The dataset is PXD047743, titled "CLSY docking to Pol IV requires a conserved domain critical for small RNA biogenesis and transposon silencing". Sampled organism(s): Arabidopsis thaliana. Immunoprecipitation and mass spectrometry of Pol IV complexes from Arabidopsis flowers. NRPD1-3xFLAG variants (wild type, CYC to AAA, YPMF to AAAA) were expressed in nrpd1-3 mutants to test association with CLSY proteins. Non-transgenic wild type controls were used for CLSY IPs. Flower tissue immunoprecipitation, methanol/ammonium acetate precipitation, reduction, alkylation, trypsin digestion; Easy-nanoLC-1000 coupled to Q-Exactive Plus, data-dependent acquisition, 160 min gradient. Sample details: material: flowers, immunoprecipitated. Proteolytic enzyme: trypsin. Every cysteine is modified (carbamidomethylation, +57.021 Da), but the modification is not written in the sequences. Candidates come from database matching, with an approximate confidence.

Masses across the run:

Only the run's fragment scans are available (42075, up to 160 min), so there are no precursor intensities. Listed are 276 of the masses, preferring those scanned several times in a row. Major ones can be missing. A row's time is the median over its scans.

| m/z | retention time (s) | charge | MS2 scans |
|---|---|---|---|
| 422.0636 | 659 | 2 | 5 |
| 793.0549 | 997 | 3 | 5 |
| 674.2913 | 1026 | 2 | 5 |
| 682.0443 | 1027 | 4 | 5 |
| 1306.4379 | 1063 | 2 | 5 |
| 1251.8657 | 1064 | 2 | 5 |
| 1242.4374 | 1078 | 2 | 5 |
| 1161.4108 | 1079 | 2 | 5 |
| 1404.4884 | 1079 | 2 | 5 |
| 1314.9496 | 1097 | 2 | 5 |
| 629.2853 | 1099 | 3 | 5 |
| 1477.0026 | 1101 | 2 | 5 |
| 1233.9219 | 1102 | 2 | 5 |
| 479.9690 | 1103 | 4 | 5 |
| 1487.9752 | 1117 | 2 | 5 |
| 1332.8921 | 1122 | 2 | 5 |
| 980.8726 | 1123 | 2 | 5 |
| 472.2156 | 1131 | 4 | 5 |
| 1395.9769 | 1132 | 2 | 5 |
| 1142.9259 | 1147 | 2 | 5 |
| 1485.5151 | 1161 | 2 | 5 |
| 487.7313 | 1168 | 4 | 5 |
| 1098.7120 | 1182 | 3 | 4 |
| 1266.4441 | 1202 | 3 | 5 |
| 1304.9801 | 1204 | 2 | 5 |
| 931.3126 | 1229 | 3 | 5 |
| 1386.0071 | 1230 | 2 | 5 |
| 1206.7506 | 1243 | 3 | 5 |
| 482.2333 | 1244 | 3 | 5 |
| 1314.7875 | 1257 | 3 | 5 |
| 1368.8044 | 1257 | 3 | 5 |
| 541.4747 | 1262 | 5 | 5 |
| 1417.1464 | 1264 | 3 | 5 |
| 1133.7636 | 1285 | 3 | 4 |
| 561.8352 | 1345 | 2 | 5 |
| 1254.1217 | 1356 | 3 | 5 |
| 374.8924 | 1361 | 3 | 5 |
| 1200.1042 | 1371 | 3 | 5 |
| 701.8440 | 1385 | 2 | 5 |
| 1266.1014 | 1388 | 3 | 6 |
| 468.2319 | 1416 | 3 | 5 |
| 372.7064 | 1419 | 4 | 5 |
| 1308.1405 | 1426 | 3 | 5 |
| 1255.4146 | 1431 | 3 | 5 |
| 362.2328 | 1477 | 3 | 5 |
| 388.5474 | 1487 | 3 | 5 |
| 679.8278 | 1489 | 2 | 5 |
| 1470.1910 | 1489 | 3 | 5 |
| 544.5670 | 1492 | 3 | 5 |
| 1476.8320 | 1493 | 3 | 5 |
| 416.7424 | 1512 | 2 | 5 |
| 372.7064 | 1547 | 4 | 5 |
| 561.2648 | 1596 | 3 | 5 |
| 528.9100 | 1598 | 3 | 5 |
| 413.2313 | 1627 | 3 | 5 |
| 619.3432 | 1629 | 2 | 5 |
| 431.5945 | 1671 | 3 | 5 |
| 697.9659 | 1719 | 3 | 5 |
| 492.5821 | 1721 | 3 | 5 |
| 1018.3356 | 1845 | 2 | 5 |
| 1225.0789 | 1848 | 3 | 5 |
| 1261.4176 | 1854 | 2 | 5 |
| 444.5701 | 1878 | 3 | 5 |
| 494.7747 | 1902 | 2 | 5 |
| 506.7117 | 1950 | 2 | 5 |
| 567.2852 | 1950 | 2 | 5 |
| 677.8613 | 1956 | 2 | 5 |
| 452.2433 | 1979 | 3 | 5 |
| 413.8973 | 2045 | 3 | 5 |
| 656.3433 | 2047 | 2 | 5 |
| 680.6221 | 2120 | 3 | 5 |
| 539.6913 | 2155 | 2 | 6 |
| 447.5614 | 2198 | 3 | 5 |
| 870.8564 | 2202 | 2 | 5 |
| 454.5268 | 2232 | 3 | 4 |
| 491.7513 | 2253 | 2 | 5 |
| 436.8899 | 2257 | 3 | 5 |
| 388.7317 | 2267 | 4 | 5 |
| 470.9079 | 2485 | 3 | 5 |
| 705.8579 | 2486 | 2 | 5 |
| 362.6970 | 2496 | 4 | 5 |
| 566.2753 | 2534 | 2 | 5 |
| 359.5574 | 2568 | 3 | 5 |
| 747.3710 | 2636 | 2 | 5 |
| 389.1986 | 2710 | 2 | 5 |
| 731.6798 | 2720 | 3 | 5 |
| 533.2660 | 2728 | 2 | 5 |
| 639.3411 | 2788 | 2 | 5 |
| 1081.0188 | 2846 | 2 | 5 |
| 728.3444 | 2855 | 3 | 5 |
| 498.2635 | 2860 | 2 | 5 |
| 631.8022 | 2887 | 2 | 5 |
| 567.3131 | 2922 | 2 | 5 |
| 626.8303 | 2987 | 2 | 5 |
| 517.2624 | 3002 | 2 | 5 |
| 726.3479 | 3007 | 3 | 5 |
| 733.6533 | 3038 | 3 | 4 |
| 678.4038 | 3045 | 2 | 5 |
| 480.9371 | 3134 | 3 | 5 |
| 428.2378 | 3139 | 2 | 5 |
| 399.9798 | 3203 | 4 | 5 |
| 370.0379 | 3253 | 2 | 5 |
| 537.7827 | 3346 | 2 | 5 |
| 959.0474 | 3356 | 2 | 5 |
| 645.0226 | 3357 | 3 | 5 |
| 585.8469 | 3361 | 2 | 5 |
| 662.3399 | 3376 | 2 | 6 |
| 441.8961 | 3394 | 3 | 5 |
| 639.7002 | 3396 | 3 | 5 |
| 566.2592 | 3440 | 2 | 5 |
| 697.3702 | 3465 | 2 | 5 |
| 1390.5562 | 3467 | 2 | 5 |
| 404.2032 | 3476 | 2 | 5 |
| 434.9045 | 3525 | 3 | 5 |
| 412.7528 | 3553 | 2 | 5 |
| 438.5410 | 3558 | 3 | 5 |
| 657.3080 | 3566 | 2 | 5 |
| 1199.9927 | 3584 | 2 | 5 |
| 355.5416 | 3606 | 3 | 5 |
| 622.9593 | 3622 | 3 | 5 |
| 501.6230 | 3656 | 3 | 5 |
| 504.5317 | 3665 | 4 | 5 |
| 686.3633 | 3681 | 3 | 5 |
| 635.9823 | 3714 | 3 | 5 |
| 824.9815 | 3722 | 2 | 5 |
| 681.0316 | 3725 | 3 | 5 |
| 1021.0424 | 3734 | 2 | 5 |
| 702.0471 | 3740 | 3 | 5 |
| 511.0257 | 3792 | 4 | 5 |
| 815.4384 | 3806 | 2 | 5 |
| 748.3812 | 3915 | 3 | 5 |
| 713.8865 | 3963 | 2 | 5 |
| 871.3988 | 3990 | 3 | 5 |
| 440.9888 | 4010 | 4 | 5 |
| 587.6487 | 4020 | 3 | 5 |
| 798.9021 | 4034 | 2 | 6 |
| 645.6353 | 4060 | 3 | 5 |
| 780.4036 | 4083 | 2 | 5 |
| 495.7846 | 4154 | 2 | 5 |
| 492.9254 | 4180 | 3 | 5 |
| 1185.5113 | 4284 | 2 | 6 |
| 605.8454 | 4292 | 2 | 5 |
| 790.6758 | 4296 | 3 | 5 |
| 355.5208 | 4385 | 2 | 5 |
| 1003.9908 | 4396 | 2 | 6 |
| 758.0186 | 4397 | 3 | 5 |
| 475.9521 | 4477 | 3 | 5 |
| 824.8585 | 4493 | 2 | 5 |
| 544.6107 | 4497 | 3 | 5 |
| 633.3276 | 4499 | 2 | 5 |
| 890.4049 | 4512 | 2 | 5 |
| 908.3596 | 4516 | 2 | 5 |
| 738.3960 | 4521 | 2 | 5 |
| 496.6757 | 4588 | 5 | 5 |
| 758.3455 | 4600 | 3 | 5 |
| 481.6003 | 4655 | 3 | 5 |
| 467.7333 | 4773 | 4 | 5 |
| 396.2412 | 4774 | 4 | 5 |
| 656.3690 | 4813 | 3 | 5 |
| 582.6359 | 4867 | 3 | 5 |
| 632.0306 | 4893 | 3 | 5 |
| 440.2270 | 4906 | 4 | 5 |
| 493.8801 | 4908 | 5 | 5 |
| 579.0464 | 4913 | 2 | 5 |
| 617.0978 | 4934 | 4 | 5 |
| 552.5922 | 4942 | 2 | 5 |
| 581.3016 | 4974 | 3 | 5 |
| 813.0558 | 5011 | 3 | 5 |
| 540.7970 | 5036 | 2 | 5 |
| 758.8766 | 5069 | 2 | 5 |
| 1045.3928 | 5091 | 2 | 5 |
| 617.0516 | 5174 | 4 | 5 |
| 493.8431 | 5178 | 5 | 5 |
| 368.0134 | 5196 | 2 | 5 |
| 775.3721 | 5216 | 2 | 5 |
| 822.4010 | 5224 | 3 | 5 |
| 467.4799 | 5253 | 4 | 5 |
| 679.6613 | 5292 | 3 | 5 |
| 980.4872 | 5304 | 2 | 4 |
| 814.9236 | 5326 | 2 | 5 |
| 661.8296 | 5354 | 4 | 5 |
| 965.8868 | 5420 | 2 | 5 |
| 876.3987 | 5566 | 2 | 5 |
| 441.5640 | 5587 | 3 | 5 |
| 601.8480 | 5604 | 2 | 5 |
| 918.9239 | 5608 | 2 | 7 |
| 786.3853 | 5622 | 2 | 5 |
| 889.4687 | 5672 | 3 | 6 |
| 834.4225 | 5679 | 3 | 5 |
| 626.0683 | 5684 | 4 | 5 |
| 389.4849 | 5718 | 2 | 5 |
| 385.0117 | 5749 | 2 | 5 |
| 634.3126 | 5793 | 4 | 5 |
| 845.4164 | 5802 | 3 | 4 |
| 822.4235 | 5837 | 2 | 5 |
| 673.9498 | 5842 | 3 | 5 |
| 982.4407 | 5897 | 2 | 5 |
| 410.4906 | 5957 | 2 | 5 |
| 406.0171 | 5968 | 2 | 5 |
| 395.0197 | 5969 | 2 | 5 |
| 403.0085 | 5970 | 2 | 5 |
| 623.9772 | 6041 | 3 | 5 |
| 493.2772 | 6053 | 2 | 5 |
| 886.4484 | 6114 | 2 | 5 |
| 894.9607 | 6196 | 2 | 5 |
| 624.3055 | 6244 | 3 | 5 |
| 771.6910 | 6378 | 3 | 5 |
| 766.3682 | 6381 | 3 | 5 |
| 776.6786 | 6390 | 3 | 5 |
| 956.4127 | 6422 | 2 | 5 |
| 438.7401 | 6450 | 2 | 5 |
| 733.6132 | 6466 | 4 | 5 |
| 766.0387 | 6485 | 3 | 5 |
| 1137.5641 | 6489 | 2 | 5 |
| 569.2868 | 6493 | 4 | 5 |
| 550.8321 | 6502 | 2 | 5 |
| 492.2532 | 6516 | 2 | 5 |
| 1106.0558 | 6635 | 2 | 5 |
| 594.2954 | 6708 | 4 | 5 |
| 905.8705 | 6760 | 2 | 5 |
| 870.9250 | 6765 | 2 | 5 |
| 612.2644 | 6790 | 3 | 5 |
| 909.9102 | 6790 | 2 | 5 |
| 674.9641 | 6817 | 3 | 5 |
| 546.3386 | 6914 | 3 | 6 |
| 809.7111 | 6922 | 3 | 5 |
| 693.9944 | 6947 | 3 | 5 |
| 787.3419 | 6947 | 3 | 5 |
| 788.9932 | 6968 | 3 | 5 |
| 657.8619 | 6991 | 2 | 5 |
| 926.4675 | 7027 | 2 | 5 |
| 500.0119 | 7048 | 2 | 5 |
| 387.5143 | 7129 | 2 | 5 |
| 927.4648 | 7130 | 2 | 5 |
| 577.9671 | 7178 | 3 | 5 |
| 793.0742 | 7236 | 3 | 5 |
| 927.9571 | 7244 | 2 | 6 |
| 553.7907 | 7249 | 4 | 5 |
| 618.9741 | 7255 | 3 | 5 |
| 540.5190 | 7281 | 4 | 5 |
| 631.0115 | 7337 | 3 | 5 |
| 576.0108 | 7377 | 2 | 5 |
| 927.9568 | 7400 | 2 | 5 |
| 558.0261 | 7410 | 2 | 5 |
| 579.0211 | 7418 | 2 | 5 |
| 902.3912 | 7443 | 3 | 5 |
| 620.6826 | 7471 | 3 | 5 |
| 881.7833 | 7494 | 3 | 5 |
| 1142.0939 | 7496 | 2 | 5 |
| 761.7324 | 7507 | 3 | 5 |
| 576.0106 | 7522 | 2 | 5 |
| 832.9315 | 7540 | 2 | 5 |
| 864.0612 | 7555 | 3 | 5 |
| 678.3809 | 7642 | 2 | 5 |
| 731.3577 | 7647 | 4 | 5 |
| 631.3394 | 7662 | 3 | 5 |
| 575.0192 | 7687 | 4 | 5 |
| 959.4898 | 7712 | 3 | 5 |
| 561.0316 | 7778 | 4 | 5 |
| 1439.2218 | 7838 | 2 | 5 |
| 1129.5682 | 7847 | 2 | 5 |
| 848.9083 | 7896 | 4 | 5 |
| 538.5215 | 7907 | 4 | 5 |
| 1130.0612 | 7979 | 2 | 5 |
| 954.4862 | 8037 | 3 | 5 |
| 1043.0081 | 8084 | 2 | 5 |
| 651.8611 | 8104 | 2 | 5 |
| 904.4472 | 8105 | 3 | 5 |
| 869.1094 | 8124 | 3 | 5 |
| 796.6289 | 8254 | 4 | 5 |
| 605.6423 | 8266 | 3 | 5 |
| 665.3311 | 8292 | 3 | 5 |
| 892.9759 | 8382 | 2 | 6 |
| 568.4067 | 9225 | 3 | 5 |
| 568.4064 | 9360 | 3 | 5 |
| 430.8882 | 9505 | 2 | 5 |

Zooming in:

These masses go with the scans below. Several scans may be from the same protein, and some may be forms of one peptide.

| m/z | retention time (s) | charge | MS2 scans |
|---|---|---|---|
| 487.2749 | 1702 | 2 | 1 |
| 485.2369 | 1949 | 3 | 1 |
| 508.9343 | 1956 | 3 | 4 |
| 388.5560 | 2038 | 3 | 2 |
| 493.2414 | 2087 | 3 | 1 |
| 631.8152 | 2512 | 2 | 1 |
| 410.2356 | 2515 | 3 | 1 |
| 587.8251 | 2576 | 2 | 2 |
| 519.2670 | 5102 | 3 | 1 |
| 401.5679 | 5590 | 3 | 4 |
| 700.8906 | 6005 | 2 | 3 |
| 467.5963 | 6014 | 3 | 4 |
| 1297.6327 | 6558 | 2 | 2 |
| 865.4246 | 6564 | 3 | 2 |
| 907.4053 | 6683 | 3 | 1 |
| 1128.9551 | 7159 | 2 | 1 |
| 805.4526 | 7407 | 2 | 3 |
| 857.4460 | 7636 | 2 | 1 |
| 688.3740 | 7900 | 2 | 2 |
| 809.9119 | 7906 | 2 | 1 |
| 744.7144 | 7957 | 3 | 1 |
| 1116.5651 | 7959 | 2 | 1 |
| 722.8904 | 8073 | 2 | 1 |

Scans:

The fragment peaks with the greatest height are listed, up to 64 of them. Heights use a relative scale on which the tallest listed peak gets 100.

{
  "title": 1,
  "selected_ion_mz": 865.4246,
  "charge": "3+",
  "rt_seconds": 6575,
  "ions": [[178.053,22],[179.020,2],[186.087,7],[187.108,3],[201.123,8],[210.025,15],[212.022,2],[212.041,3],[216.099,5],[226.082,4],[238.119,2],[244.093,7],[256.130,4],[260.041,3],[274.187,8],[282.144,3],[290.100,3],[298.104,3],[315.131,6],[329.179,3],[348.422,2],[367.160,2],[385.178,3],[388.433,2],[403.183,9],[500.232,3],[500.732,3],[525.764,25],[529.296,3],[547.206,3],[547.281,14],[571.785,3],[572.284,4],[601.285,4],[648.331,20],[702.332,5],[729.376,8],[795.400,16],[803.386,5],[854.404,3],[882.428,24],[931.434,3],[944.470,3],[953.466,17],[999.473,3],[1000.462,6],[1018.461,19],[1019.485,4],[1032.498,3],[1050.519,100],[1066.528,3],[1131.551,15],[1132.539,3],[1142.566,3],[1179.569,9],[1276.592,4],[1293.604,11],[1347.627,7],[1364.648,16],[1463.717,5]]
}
Interpretation: LSSDPTTTSQLVANEPASFTGSEVR
Match confidence: 0.99
Assignments: 1050.519 y10, 525.764 y10++, 882.428 y8, 648.331 y6, 1018.461 b10, 953.466 y9, 1364.648 y13, 795.400 y7, 1131.551 b11, 547.281 y5, 1293.604 y12, 1179.569 y11, 403.183 b4, 201.123 b2, 274.187 y2, 1347.627 y13-NH3, 186.087 int AN, 244.093 int NE, 315.131 int ANE, 1000.462 b10-H2O, 1463.717 y14, 216.099 int SQ, 702.332 b7, 803.386 b8, 226.082 int NE-H2O, 601.285 b6, 1276.592 y12-NH3, 256.130 int PAS, 290.100 int SSD, 1032.498 y10-H2O, 385.178 b4-H2O, 329.179 int SQL, 500.232 b5, 238.119 int PAS-H2O

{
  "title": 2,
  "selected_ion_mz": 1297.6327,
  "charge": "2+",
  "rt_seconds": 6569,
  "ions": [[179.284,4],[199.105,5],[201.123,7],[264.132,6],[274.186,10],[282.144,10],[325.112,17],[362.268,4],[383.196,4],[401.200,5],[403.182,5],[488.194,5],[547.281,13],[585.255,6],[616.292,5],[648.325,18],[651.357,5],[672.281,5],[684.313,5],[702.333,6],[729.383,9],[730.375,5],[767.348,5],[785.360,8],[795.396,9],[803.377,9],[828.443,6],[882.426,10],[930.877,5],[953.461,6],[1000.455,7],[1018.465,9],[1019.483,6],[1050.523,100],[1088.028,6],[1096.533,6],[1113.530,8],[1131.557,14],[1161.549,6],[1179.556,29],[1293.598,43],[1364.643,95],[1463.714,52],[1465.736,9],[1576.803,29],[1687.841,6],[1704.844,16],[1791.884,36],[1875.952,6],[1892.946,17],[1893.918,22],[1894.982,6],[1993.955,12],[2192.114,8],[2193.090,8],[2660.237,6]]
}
The same neutral mass as scan 1, in a different charge state and at about the same time. The peaks in common include scan 1's y7, y8, y9, y10, y11, y12, y13 and y14.
Interpretation: LSSDPTTTSQLVANEPASFTGSEVR
Match confidence: 0.99
Assignments: 1050.523 y10, 1364.643 y13, 1463.714 y14, 1293.598 y12, 1791.884 y17, 1576.803 y15, 1179.556 y11, 648.325 y6, 1892.946 y18, 1704.844 y16, 1131.557 b11, 547.281 y5, 1993.955 y19, 882.426 y8, 274.186 y2, 803.377 b8, 795.396 y7, 1018.465 b10, 2192.114 y21, 1113.530 b11-H2O, 785.360 b8-H2O, 1000.455 b10-H2O, 201.123 b2, 702.333 b7, 953.461 y9, 1687.841 y16-NH3, 1096.533 y21++, 1161.549 y11-H2O, 1088.028 y21-NH3++, 684.313 b7-H2O, 199.105 int PT, 403.182 b4, 616.292 int PTTTSQ, 401.200 int PTTT

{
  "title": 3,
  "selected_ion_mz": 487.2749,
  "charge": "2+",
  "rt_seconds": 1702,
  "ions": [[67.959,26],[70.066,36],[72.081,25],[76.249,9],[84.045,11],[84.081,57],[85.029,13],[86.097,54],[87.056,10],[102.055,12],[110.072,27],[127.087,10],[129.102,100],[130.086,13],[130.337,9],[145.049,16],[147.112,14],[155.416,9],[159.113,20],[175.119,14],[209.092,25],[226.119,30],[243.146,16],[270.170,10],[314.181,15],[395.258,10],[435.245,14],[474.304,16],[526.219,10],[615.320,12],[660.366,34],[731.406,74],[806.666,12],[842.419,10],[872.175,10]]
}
Interpretation: NKAADLVSR
Match confidence: 0.75
Assignments: 731.406 y7, 84.081 immonium K-NH3, 86.097 immonium L/I, 660.366 y6, 226.119 b2-NH3, 72.081 immonium V, 243.146 b2, 474.304 y4, 314.181 b3, 175.119 y1, 87.056 a1

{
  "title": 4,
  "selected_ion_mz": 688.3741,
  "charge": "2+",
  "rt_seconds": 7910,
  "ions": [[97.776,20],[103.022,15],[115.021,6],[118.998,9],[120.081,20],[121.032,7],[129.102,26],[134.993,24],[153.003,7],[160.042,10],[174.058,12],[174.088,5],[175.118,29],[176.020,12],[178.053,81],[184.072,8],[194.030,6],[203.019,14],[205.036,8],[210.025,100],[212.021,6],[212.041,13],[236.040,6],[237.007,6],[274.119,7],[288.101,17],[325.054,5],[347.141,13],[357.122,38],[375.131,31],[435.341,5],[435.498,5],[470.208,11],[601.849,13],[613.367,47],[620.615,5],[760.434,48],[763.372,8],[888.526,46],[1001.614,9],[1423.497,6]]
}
Interpretation: [Acetyl]-MNSIKFPILDR
Match confidence: 0.99
Assignments: 760.434 y6, 613.367 y5, 888.526 y7, 357.122 b3-H2O, 375.131 b3, 175.118 y1, 120.081 immonium F, 288.101 b2, 347.141 a3, 601.849 y10++, 174.058 b1, 470.208 b4-H2O, 1001.614 y8, 763.372 b6

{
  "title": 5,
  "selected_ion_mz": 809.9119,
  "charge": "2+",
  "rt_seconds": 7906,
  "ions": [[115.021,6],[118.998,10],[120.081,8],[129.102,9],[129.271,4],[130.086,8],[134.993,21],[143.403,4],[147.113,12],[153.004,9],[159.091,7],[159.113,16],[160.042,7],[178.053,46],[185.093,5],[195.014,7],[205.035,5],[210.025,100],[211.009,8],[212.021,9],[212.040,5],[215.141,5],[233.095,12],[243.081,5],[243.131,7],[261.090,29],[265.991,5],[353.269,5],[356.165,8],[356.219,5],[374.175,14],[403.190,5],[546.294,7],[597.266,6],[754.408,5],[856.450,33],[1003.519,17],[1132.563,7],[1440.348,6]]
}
Interpretation: EMLLEFPNVGNDLK
Match confidence: 0.99
Assignments: 856.450 y8, 261.090 b2, 1003.519 y9, 374.175 b3, 147.113 y1, 233.095 a2, 129.102 y1-H2O, 130.086 y1-NH3, 356.165 b3-H2O, 120.081 immonium F, 546.294 y5, 1132.563 y10, 597.266 int PNVGND, 243.081 b2-H2O, 356.219 int LLE

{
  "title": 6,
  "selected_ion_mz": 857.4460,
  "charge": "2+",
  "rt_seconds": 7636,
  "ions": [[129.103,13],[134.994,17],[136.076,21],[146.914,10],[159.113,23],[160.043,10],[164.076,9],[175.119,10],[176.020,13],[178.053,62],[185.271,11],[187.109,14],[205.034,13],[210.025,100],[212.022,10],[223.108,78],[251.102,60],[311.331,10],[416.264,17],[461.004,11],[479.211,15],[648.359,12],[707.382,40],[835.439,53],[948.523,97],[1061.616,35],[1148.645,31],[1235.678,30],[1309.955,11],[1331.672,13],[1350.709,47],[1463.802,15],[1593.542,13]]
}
Interpretation: SYLDSSILQYQLQR
Match confidence: 0.99
Assignments: 948.523 y7, 223.108 a2, 251.102 b2, 835.439 y6, 1350.709 y11, 707.382 y5, 1061.616 y8, 1148.645 y9, 1235.678 y10, 136.076 immonium Y, 416.264 y3, 479.211 b4, 1463.802 y12, 175.119 y1

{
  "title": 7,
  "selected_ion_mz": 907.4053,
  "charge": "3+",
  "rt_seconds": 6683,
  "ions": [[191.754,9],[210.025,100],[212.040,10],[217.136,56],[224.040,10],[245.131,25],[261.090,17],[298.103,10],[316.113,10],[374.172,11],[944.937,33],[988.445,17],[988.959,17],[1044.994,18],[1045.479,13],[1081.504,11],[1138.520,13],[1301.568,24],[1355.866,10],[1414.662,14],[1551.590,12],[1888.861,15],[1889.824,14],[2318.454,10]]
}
Interpretation: IMEADANSPYDVLGVNHNMAADNMK
Match confidence: 0.90
Assignments: 217.136 a2, 944.937 y17++, 245.131 b2, 1301.568 y12, 988.445 y18++, 261.090 int ME, 1888.861 y17, 1414.662 y13, 1138.520 y21++, 1045.479 y19++, 374.172 b3, 298.103 int EAD-H2O, 316.113 int EAD

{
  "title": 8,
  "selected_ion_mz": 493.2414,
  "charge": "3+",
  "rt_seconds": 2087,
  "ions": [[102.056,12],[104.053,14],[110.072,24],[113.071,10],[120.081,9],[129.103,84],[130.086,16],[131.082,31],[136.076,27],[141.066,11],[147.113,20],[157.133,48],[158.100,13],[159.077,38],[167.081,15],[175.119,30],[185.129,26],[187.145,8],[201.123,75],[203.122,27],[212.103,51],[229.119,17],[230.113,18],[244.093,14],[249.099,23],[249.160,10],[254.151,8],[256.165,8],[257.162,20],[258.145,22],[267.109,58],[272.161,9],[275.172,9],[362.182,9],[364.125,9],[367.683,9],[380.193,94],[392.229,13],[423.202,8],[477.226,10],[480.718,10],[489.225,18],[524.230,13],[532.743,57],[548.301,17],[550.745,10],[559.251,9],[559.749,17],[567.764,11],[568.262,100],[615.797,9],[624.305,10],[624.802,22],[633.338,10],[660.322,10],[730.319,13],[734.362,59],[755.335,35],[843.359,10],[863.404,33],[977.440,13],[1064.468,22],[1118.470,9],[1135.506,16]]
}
Interpretation: ASALASNEGENMKR
Match confidence: 0.99
Assignments: 568.262 y10++, 734.362 y6, 532.743 y9++, 212.103 b3-H2O, 157.133 int AL-CO, 159.077 b2, 863.404 y7, 131.082 a2, 175.119 y1, 185.129 int AL, 624.802 y11++, 1064.468 y9, 489.225 y8++, 230.113 b3, 548.301 y4, 559.749 y10-NH3++, 1135.506 y10, 104.053 immonium M, 244.093 int NE, 977.440 y8, 524.230 y9-NH3++, 102.056 immonium E, 141.066 b2-H2O, 480.718 y8-NH3++, 660.322 y12++, 272.161 int SAL, 1118.470 y10-NH3, 367.683 y6++, 559.251 y10-H2O++, 615.797 y11-H2O++, 423.202 y7-H2O++, 254.151 int SAL-H2O, 256.165 int ALA

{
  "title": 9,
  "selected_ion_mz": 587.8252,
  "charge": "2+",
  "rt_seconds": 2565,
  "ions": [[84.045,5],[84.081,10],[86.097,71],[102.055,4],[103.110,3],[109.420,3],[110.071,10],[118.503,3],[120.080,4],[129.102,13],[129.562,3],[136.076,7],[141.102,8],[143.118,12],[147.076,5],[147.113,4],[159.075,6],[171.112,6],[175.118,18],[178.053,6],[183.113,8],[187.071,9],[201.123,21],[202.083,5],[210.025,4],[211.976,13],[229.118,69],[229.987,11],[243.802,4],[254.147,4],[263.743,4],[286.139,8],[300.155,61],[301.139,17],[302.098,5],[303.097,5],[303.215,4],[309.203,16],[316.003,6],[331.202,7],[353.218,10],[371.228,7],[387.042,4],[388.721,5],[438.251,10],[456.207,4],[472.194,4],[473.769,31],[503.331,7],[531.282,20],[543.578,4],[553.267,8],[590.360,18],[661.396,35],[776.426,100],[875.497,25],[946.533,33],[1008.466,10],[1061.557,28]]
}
Interpretation: IDAVDASTVKR
Match confidence: 0.99
Assignments: 776.426 y7, 86.097 immonium L/I, 229.118 b2, 300.155 b3, 661.396 y6, 946.533 y9, 473.769 y9++, 1061.557 y10, 875.497 y8, 201.123 a2, 531.282 y10++, 590.360 y5, 175.118 y1, 143.118 int AV-CO, 84.081 immonium K-NH3, 438.251 y8++, 187.071 int DA, 286.139 int DAV, 503.331 y4, 331.202 y6++, 159.075 int AS, 171.112 int AV, 388.721 y7++, 303.215 y2

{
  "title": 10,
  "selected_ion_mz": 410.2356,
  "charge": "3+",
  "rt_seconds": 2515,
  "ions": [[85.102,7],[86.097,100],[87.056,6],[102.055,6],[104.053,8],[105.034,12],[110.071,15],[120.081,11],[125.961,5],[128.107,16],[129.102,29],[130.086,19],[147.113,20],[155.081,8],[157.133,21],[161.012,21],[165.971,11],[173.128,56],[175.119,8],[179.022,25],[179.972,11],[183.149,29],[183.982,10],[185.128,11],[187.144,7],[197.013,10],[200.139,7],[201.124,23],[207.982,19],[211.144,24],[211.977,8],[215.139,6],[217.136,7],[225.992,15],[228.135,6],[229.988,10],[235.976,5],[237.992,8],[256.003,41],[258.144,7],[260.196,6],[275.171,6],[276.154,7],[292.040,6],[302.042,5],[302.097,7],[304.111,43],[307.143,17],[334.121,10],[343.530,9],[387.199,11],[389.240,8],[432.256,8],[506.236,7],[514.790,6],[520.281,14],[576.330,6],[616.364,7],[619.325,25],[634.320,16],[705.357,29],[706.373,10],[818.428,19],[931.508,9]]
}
Interpretation: VTPLIASDREK
Match confidence: 0.99
Assignments: 86.097 immonium L/I, 173.128 a2, 705.357 y6, 129.102 y1-H2O, 201.124 b2, 147.113 y1, 130.086 y1-NH3, 818.428 y7, 634.320 y5, 343.530 y9+++, 931.508 y8, 432.256 y3, 258.144 y2-H2O, 276.154 y2, 514.790 y9++, 102.055 immonium E

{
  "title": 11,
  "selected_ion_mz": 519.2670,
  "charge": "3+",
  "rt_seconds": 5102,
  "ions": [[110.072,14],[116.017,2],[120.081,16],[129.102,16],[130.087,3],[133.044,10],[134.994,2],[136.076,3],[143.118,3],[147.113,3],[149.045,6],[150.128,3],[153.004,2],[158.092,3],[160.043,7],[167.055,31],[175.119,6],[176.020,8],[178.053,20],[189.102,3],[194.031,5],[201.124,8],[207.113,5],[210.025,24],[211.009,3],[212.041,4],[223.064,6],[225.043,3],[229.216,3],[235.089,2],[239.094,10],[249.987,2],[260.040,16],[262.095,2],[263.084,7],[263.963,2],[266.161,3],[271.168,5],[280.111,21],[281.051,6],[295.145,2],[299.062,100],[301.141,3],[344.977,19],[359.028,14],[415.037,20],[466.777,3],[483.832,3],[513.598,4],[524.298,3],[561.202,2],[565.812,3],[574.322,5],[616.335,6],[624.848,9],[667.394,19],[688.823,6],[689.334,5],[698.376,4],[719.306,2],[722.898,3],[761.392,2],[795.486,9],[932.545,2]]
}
Interpretation: CFTTNHKFFVVR
Match confidence: 0.99
Assignments: 280.111 a2, 667.394 y5, 120.081 immonium F, 110.072 immonium H, 133.044 a1, 795.486 y6, 624.848 y10++, 175.119 y1, 616.335 y10-NH3++, 574.322 y9++, 698.376 y11++, 466.777 y7++, 565.812 y9-NH3++, 158.092 y1-NH3, 932.545 y7

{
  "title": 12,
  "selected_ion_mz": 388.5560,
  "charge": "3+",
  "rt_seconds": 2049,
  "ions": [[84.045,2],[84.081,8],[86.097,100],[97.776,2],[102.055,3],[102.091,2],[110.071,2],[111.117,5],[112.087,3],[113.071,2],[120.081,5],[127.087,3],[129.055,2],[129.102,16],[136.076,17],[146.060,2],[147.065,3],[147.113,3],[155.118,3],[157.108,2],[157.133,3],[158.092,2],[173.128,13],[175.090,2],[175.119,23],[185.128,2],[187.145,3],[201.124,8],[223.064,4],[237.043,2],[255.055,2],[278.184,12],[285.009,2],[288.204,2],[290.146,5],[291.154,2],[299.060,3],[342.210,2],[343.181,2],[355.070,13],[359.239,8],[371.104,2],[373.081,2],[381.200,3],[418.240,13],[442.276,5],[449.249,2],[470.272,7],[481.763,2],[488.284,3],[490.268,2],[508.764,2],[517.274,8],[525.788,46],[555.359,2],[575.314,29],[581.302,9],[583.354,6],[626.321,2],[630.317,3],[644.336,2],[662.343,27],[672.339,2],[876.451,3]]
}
Interpretation: IAREIYKDR
Match confidence: 0.99
Assignments: 86.097 immonium L/I, 525.788 y8++, 175.119 y1, 136.076 immonium Y, 418.240 y3, 581.302 y4, 84.081 immonium K-NH3, 517.274 y8-NH3++, 470.272 b4, 583.354 b5, 290.146 y2, 442.276 a4, 102.055 immonium E, 112.087 immonium R-NH3, 157.133 a2, 291.154 y4++, 84.045 immonium E-H2O, 490.268 y7++, 555.359 a5, 158.092 y1-NH3, 185.128 b2, 157.108 y1-H2O

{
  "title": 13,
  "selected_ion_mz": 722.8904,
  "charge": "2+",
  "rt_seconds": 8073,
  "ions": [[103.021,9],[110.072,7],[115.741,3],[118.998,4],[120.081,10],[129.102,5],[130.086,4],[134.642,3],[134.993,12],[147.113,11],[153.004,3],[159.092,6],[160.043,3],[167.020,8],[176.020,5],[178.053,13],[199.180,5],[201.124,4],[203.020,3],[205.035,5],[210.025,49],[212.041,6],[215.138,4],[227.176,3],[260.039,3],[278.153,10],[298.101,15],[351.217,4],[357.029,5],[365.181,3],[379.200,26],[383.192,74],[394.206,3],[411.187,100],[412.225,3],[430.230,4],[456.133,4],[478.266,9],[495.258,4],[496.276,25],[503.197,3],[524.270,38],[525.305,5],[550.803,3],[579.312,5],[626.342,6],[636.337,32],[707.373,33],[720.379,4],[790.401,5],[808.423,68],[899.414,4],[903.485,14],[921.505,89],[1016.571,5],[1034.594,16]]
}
Interpretation: [Gln->pyro-Glu]-QADLILTAGTVTMK
Match confidence: 0.99
Assignments: 411.187 b4, 921.505 y9, 383.192 a4, 808.423 y8, 524.270 b5, 707.373 y7, 636.337 y6, 379.200 y3, 496.276 a5, 1034.594 y10, 298.101 b3, 147.113 y1, 278.153 y2, 478.266 y4, 199.180 int LI-CO, 1016.571 y10-H2O, 129.102 y1-H2O, 579.312 y5, 215.138 int LT, 201.124 int TV, 130.086 y1-NH3, 227.176 int LI

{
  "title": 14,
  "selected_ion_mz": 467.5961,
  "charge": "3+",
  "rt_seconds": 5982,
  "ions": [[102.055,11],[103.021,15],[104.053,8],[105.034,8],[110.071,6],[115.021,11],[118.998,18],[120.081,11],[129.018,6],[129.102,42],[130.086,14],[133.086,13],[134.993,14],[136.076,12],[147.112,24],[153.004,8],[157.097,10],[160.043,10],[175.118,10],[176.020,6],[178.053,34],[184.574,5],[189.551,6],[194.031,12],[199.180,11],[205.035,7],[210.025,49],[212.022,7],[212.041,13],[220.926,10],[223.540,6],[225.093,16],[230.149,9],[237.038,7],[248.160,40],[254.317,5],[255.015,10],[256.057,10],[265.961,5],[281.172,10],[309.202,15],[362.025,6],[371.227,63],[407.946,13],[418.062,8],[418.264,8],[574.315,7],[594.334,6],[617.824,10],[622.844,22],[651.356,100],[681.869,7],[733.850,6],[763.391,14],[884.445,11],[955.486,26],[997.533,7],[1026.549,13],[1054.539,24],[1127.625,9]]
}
Interpretation: VGGLRELEEAVTK
Match confidence: 0.99
Assignments: 651.356 y12++, 129.102 a2, 248.160 y2, 147.112 y1, 622.844 y11++, 130.086 y1-NH3, 102.055 immonium E, 157.097 b2, 230.149 y2-H2O, 418.264 y4, 594.334 y10++

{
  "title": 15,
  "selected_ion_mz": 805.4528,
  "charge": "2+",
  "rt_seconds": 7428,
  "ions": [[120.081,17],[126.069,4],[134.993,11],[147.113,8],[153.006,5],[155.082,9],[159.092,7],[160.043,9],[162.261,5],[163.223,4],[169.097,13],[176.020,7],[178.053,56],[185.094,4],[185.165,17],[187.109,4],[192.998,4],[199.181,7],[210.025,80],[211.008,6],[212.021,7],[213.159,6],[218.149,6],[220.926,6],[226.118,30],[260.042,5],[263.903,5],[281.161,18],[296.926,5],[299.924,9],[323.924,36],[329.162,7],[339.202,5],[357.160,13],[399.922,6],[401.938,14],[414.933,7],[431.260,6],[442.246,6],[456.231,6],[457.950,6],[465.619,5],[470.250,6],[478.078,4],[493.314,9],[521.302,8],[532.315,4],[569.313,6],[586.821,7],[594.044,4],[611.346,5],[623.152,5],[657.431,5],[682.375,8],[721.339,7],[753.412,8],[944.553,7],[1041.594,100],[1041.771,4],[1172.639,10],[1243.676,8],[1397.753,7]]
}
Interpretation: VIGPAMPSAELLAAAAK
Match confidence: 0.99
Assignments: 1041.594 y11, 226.118 int GPA, 185.165 a2, 357.160 int GPAM, 1172.639 y12, 521.302 y11++, 147.113 y1, 1243.676 y13, 944.553 y10, 1397.753 y15, 586.821 y12++, 569.313 b6, 213.159 b2, 218.149 y2, 431.260 y5, 657.431 y7, 339.202 int IGPA

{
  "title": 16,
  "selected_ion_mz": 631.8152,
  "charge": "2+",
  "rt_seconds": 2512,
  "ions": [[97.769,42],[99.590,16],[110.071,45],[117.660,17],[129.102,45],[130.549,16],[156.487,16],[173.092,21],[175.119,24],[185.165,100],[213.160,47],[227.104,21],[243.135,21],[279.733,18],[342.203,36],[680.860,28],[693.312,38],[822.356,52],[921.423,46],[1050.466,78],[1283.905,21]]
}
Interpretation: VIEVESSSEQR
Match confidence: 0.99
Assignments: 185.165 a2, 1050.466 y9, 822.356 y7, 213.160 b2, 921.423 y8, 693.312 y6, 342.203 b3, 175.119 y1, 243.135 int IE

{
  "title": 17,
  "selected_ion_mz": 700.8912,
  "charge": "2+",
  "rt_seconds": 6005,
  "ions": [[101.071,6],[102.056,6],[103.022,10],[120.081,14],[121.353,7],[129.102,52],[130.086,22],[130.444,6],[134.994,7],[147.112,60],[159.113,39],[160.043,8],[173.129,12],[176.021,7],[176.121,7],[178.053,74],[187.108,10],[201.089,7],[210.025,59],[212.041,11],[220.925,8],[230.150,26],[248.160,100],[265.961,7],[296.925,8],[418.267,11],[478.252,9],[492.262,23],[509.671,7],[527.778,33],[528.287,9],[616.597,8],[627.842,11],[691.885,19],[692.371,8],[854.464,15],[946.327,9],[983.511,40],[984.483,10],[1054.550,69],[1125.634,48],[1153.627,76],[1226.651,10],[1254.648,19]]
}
Same neutral mass as scan 14, at another charge and at about the same time. The peaks in common include scan 14's y1, y2 and y4.
Interpretation: VGGLRELEEAVTK
Match confidence: 0.90
Assignments: 248.160 y2, 1153.627 b11, 1054.550 b10, 147.112 y1, 129.102 a2, 983.511 b9, 527.778 b10++, 230.150 y2-H2O, 492.262 b9++, 130.086 y1-NH3, 1254.648 b12, 691.885 prec-H2O++, 854.464 b8, 418.267 y4, 627.842 b12++, 1226.651 y11-H2O, 692.371 prec-NH3++, 102.056 immonium E

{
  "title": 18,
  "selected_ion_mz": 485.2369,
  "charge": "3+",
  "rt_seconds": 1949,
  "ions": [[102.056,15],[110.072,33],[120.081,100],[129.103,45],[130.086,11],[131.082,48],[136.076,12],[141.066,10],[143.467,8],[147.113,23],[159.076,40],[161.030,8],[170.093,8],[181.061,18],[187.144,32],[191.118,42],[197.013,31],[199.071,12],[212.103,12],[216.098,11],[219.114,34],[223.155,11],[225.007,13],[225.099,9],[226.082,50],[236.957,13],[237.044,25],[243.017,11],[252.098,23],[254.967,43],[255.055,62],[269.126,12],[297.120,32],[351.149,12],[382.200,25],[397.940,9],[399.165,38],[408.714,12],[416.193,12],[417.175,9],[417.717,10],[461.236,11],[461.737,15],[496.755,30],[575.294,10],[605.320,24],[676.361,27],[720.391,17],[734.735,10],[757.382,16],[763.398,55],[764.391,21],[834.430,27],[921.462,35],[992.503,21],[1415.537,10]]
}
Interpretation: ENAFASASADNTKK
Match confidence: 0.99
Assignments: 120.081 immonium F, 763.398 y7, 226.082 b2-H2O, 129.103 y1-H2O, 921.462 y9, 297.120 b3-H2O, 496.755 y10++, 676.361 y6, 834.430 y8, 382.200 y7++, 605.320 y5, 147.113 y1, 992.503 y10, 102.056 a1, 408.714 y8-H2O++, 216.098 a2, 130.086 y1-NH3, 461.236 y9++, 417.717 y8++

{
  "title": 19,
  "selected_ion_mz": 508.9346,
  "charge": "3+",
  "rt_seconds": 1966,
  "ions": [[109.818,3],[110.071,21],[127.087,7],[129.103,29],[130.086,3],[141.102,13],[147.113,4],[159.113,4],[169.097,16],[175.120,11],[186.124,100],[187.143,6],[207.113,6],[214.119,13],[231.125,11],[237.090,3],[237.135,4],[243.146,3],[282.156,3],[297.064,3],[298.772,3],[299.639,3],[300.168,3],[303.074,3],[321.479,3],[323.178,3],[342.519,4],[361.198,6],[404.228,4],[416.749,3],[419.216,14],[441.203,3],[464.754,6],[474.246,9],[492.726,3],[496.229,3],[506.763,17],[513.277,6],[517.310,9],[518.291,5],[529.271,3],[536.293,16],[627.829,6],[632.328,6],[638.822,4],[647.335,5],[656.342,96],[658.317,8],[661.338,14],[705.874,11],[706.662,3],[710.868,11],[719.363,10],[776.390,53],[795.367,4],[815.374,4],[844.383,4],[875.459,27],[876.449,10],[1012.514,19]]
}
Interpretation: NVGGGKHVGSDLTQR
Match confidence: 0.99
Assignments: 186.124 a2, 656.342 y13++, 776.390 y7, 875.459 y8, 110.071 immonium H, 1012.514 y9, 506.763 y9++, 214.119 b2, 705.874 y14++, 175.120 y1, 719.363 y6, 517.310 y4, 513.277 b6, 632.328 y5, 627.829 y12++, 647.335 y13-H2O++, 404.228 y3, 237.135 int HV, 243.146 a3, 496.229 b11-NH3++, 300.168 int GGGK

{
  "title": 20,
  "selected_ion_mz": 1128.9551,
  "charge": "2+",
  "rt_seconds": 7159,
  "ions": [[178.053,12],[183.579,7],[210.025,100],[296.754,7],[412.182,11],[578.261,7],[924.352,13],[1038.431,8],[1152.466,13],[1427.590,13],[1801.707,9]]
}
Interpretation: GADNVDEEFQDLCDACEAAK
Match confidence: 0.60
Assignments: 1152.466 y10, 924.352 y8, 1427.590 y12, 578.261 y5

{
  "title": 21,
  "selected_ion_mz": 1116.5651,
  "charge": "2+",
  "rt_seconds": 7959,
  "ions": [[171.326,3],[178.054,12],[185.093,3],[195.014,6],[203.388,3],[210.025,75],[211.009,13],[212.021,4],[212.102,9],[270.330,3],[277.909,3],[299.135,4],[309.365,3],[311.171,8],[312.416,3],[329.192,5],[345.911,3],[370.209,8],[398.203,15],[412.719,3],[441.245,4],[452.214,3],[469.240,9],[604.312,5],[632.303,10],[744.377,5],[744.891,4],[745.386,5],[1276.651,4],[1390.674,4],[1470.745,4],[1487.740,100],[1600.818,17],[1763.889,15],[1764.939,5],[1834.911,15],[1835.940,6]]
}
Interpretation: SPNVAYLPGGQSMLFNLNPGR
Match confidence: 0.90
Assignments: 1487.740 y14, 1600.818 y15, 1763.889 y16, 398.203 b4, 1834.911 y17, 632.303 b6, 469.240 b5, 212.102 int PN, 311.171 int PNV, 370.209 a4, 329.192 y3, 745.386 b7, 604.312 a6, 744.377 y14++, 441.245 a5, 1390.674 y13, 299.135 b3, 1276.651 y11, 452.214 b5-NH3, 185.093 b2

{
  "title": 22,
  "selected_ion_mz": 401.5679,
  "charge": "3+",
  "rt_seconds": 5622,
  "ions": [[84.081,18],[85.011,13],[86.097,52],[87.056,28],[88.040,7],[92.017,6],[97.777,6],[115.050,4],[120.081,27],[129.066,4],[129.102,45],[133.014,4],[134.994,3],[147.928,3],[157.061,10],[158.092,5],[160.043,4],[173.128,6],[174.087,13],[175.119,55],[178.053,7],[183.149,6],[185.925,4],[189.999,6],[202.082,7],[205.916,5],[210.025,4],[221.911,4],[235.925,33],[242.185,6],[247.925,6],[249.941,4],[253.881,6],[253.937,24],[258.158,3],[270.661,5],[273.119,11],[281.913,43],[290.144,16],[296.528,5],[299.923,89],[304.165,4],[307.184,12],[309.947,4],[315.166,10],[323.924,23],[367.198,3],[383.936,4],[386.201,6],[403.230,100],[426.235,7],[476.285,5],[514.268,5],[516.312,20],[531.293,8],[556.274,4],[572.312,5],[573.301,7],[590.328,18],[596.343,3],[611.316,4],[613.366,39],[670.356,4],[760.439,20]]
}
Compared with scan 4, the neutral mass is about 173.05 Da lighter. The peaks in common include that scan's y1, y5 and y6. Shifted by that mass: that scan's b3 to 202.082 (b2 here), b6 to 590.328 (b5 here).
Interpretation: NSIKFPILDR
Match confidence: 0.99
Assignments: 403.230 y3, 175.119 y1, 86.097 immonium L/I, 613.366 y5, 87.056 a1, 120.081 immonium F, 516.312 y4, 760.439 y6, 84.081 immonium K-NH3, 590.328 b5, 290.144 y2, 174.087 a2, 307.184 y5++, 273.119 y2-NH3, 315.166 b3, 88.040 immonium D, 426.235 b4-NH3, 573.301 b5-NH3, 202.082 b2, 386.201 y3-NH3, 242.185 int IK, 158.092 y1-NH3, 476.285 int SIKF, 670.356 b6-NH3, 596.343 y5-NH3

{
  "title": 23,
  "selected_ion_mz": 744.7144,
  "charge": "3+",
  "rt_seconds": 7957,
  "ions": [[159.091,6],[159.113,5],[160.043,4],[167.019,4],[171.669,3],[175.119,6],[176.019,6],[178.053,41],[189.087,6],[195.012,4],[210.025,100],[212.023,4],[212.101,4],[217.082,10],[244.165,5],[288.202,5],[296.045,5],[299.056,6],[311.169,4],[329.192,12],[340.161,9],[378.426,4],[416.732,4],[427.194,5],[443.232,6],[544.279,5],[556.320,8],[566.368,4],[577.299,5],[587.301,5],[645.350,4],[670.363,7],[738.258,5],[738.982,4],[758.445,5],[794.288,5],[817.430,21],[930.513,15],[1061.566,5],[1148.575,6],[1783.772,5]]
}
Interpretation: SPNVAYLPGGQSMLFNLNPGR
Match confidence: 0.90
Assignments: 817.430 y7, 930.513 y8, 329.192 y3, 340.161 int PGGQ, 556.320 y5, 670.363 y6, 443.232 y4, 1148.575 y10, 175.119 y1, 427.194 int PGGQS, 311.169 int PNV, 212.101 int PGG

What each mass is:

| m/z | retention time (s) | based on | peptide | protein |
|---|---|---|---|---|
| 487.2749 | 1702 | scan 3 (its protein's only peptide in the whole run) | NKAADLVSR (uncertain) | rps2, if the peptide is right (rests on one peptide) |
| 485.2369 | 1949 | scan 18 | ENAFASASADNTKK | PRL1 |
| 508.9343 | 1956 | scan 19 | NVGGGKHVGSDLTQR | MPPbeta |
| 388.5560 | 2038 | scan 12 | IAREIYKDR | ndhK |
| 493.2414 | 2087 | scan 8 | ASALASNEGENMKR | T8F5.5 |
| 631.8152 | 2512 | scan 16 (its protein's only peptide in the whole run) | VIEVESSSEQR | QUA2 (rests on one peptide) |
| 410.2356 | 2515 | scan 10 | VTPLIASDREK | At1g75140 |
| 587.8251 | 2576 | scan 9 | IDAVDASTVKR | MPPbeta |
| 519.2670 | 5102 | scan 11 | CFTTNHKFFVVR | ndhK |
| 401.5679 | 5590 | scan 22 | NSIKFPILDR | ndhK |
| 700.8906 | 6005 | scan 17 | VGGLRELEEAVTK | PNSB4 |
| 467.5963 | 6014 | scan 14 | VGGLRELEEAVTK | PNSB4 |
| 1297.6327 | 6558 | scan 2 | LSSDPTTTSQLVANEPASFTGSEVR | MPPbeta |
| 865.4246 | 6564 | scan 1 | LSSDPTTTSQLVANEPASFTGSEVR | MPPbeta |
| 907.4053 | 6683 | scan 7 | IMEADANSPYDVLGVNHNMAADNMK | T8F5.5 |
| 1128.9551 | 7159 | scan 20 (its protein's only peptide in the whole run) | GADNVDEEFQDLCDACEAAK (uncertain) | STP9, if the peptide is right (rests on one peptide) |
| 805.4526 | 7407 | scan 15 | VIGPAMPSAELLAAAAK | T8F5.5 |
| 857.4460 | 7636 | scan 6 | SYLDSSILQYQLQR | DUF7906 domain-containing protein (A0A178UTU7) |
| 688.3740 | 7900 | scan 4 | [Acetyl]-MNSIKFPILDR | ndhK |
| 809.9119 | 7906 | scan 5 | EMLLEFPNVGNDLK | T8F5.5 |
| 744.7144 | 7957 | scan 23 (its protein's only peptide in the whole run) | SPNVAYLPGGQSMLFNLNPGR | PHB4 (rests on one peptide) |
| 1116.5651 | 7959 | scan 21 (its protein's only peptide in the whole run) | SPNVAYLPGGQSMLFNLNPGR | PHB4 (rests on one peptide) |
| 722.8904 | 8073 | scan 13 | [Gln->pyro-Glu]-QADLILTAGTVTMK | ndhK |

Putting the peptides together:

- Scans 1, 2, 9 and 19: 3 peptides of Probable mitochondrial-processing peptidase subunit beta, mitochondrial (MPPbeta, Q42290). These scans cover residues 303-327, 368-382 and 484-494 of its 531 residues.
- Scans 4, 11, 12, 13 and 22: 5 peptides of NAD(P)H-quinone oxidoreductase subunit K, chloroplastic (ndhK, P56756). These scans cover residues 1-11, 71-84, 157-165 and 174-185 of its 225 residues.
- Scans 5, 7, 8 and 15: 4 peptides of T8F5.5 protein (T8F5.5, O80799). These scans cover residues 117-130, 235-251, 308-332 and 493-506 of its 605 residues.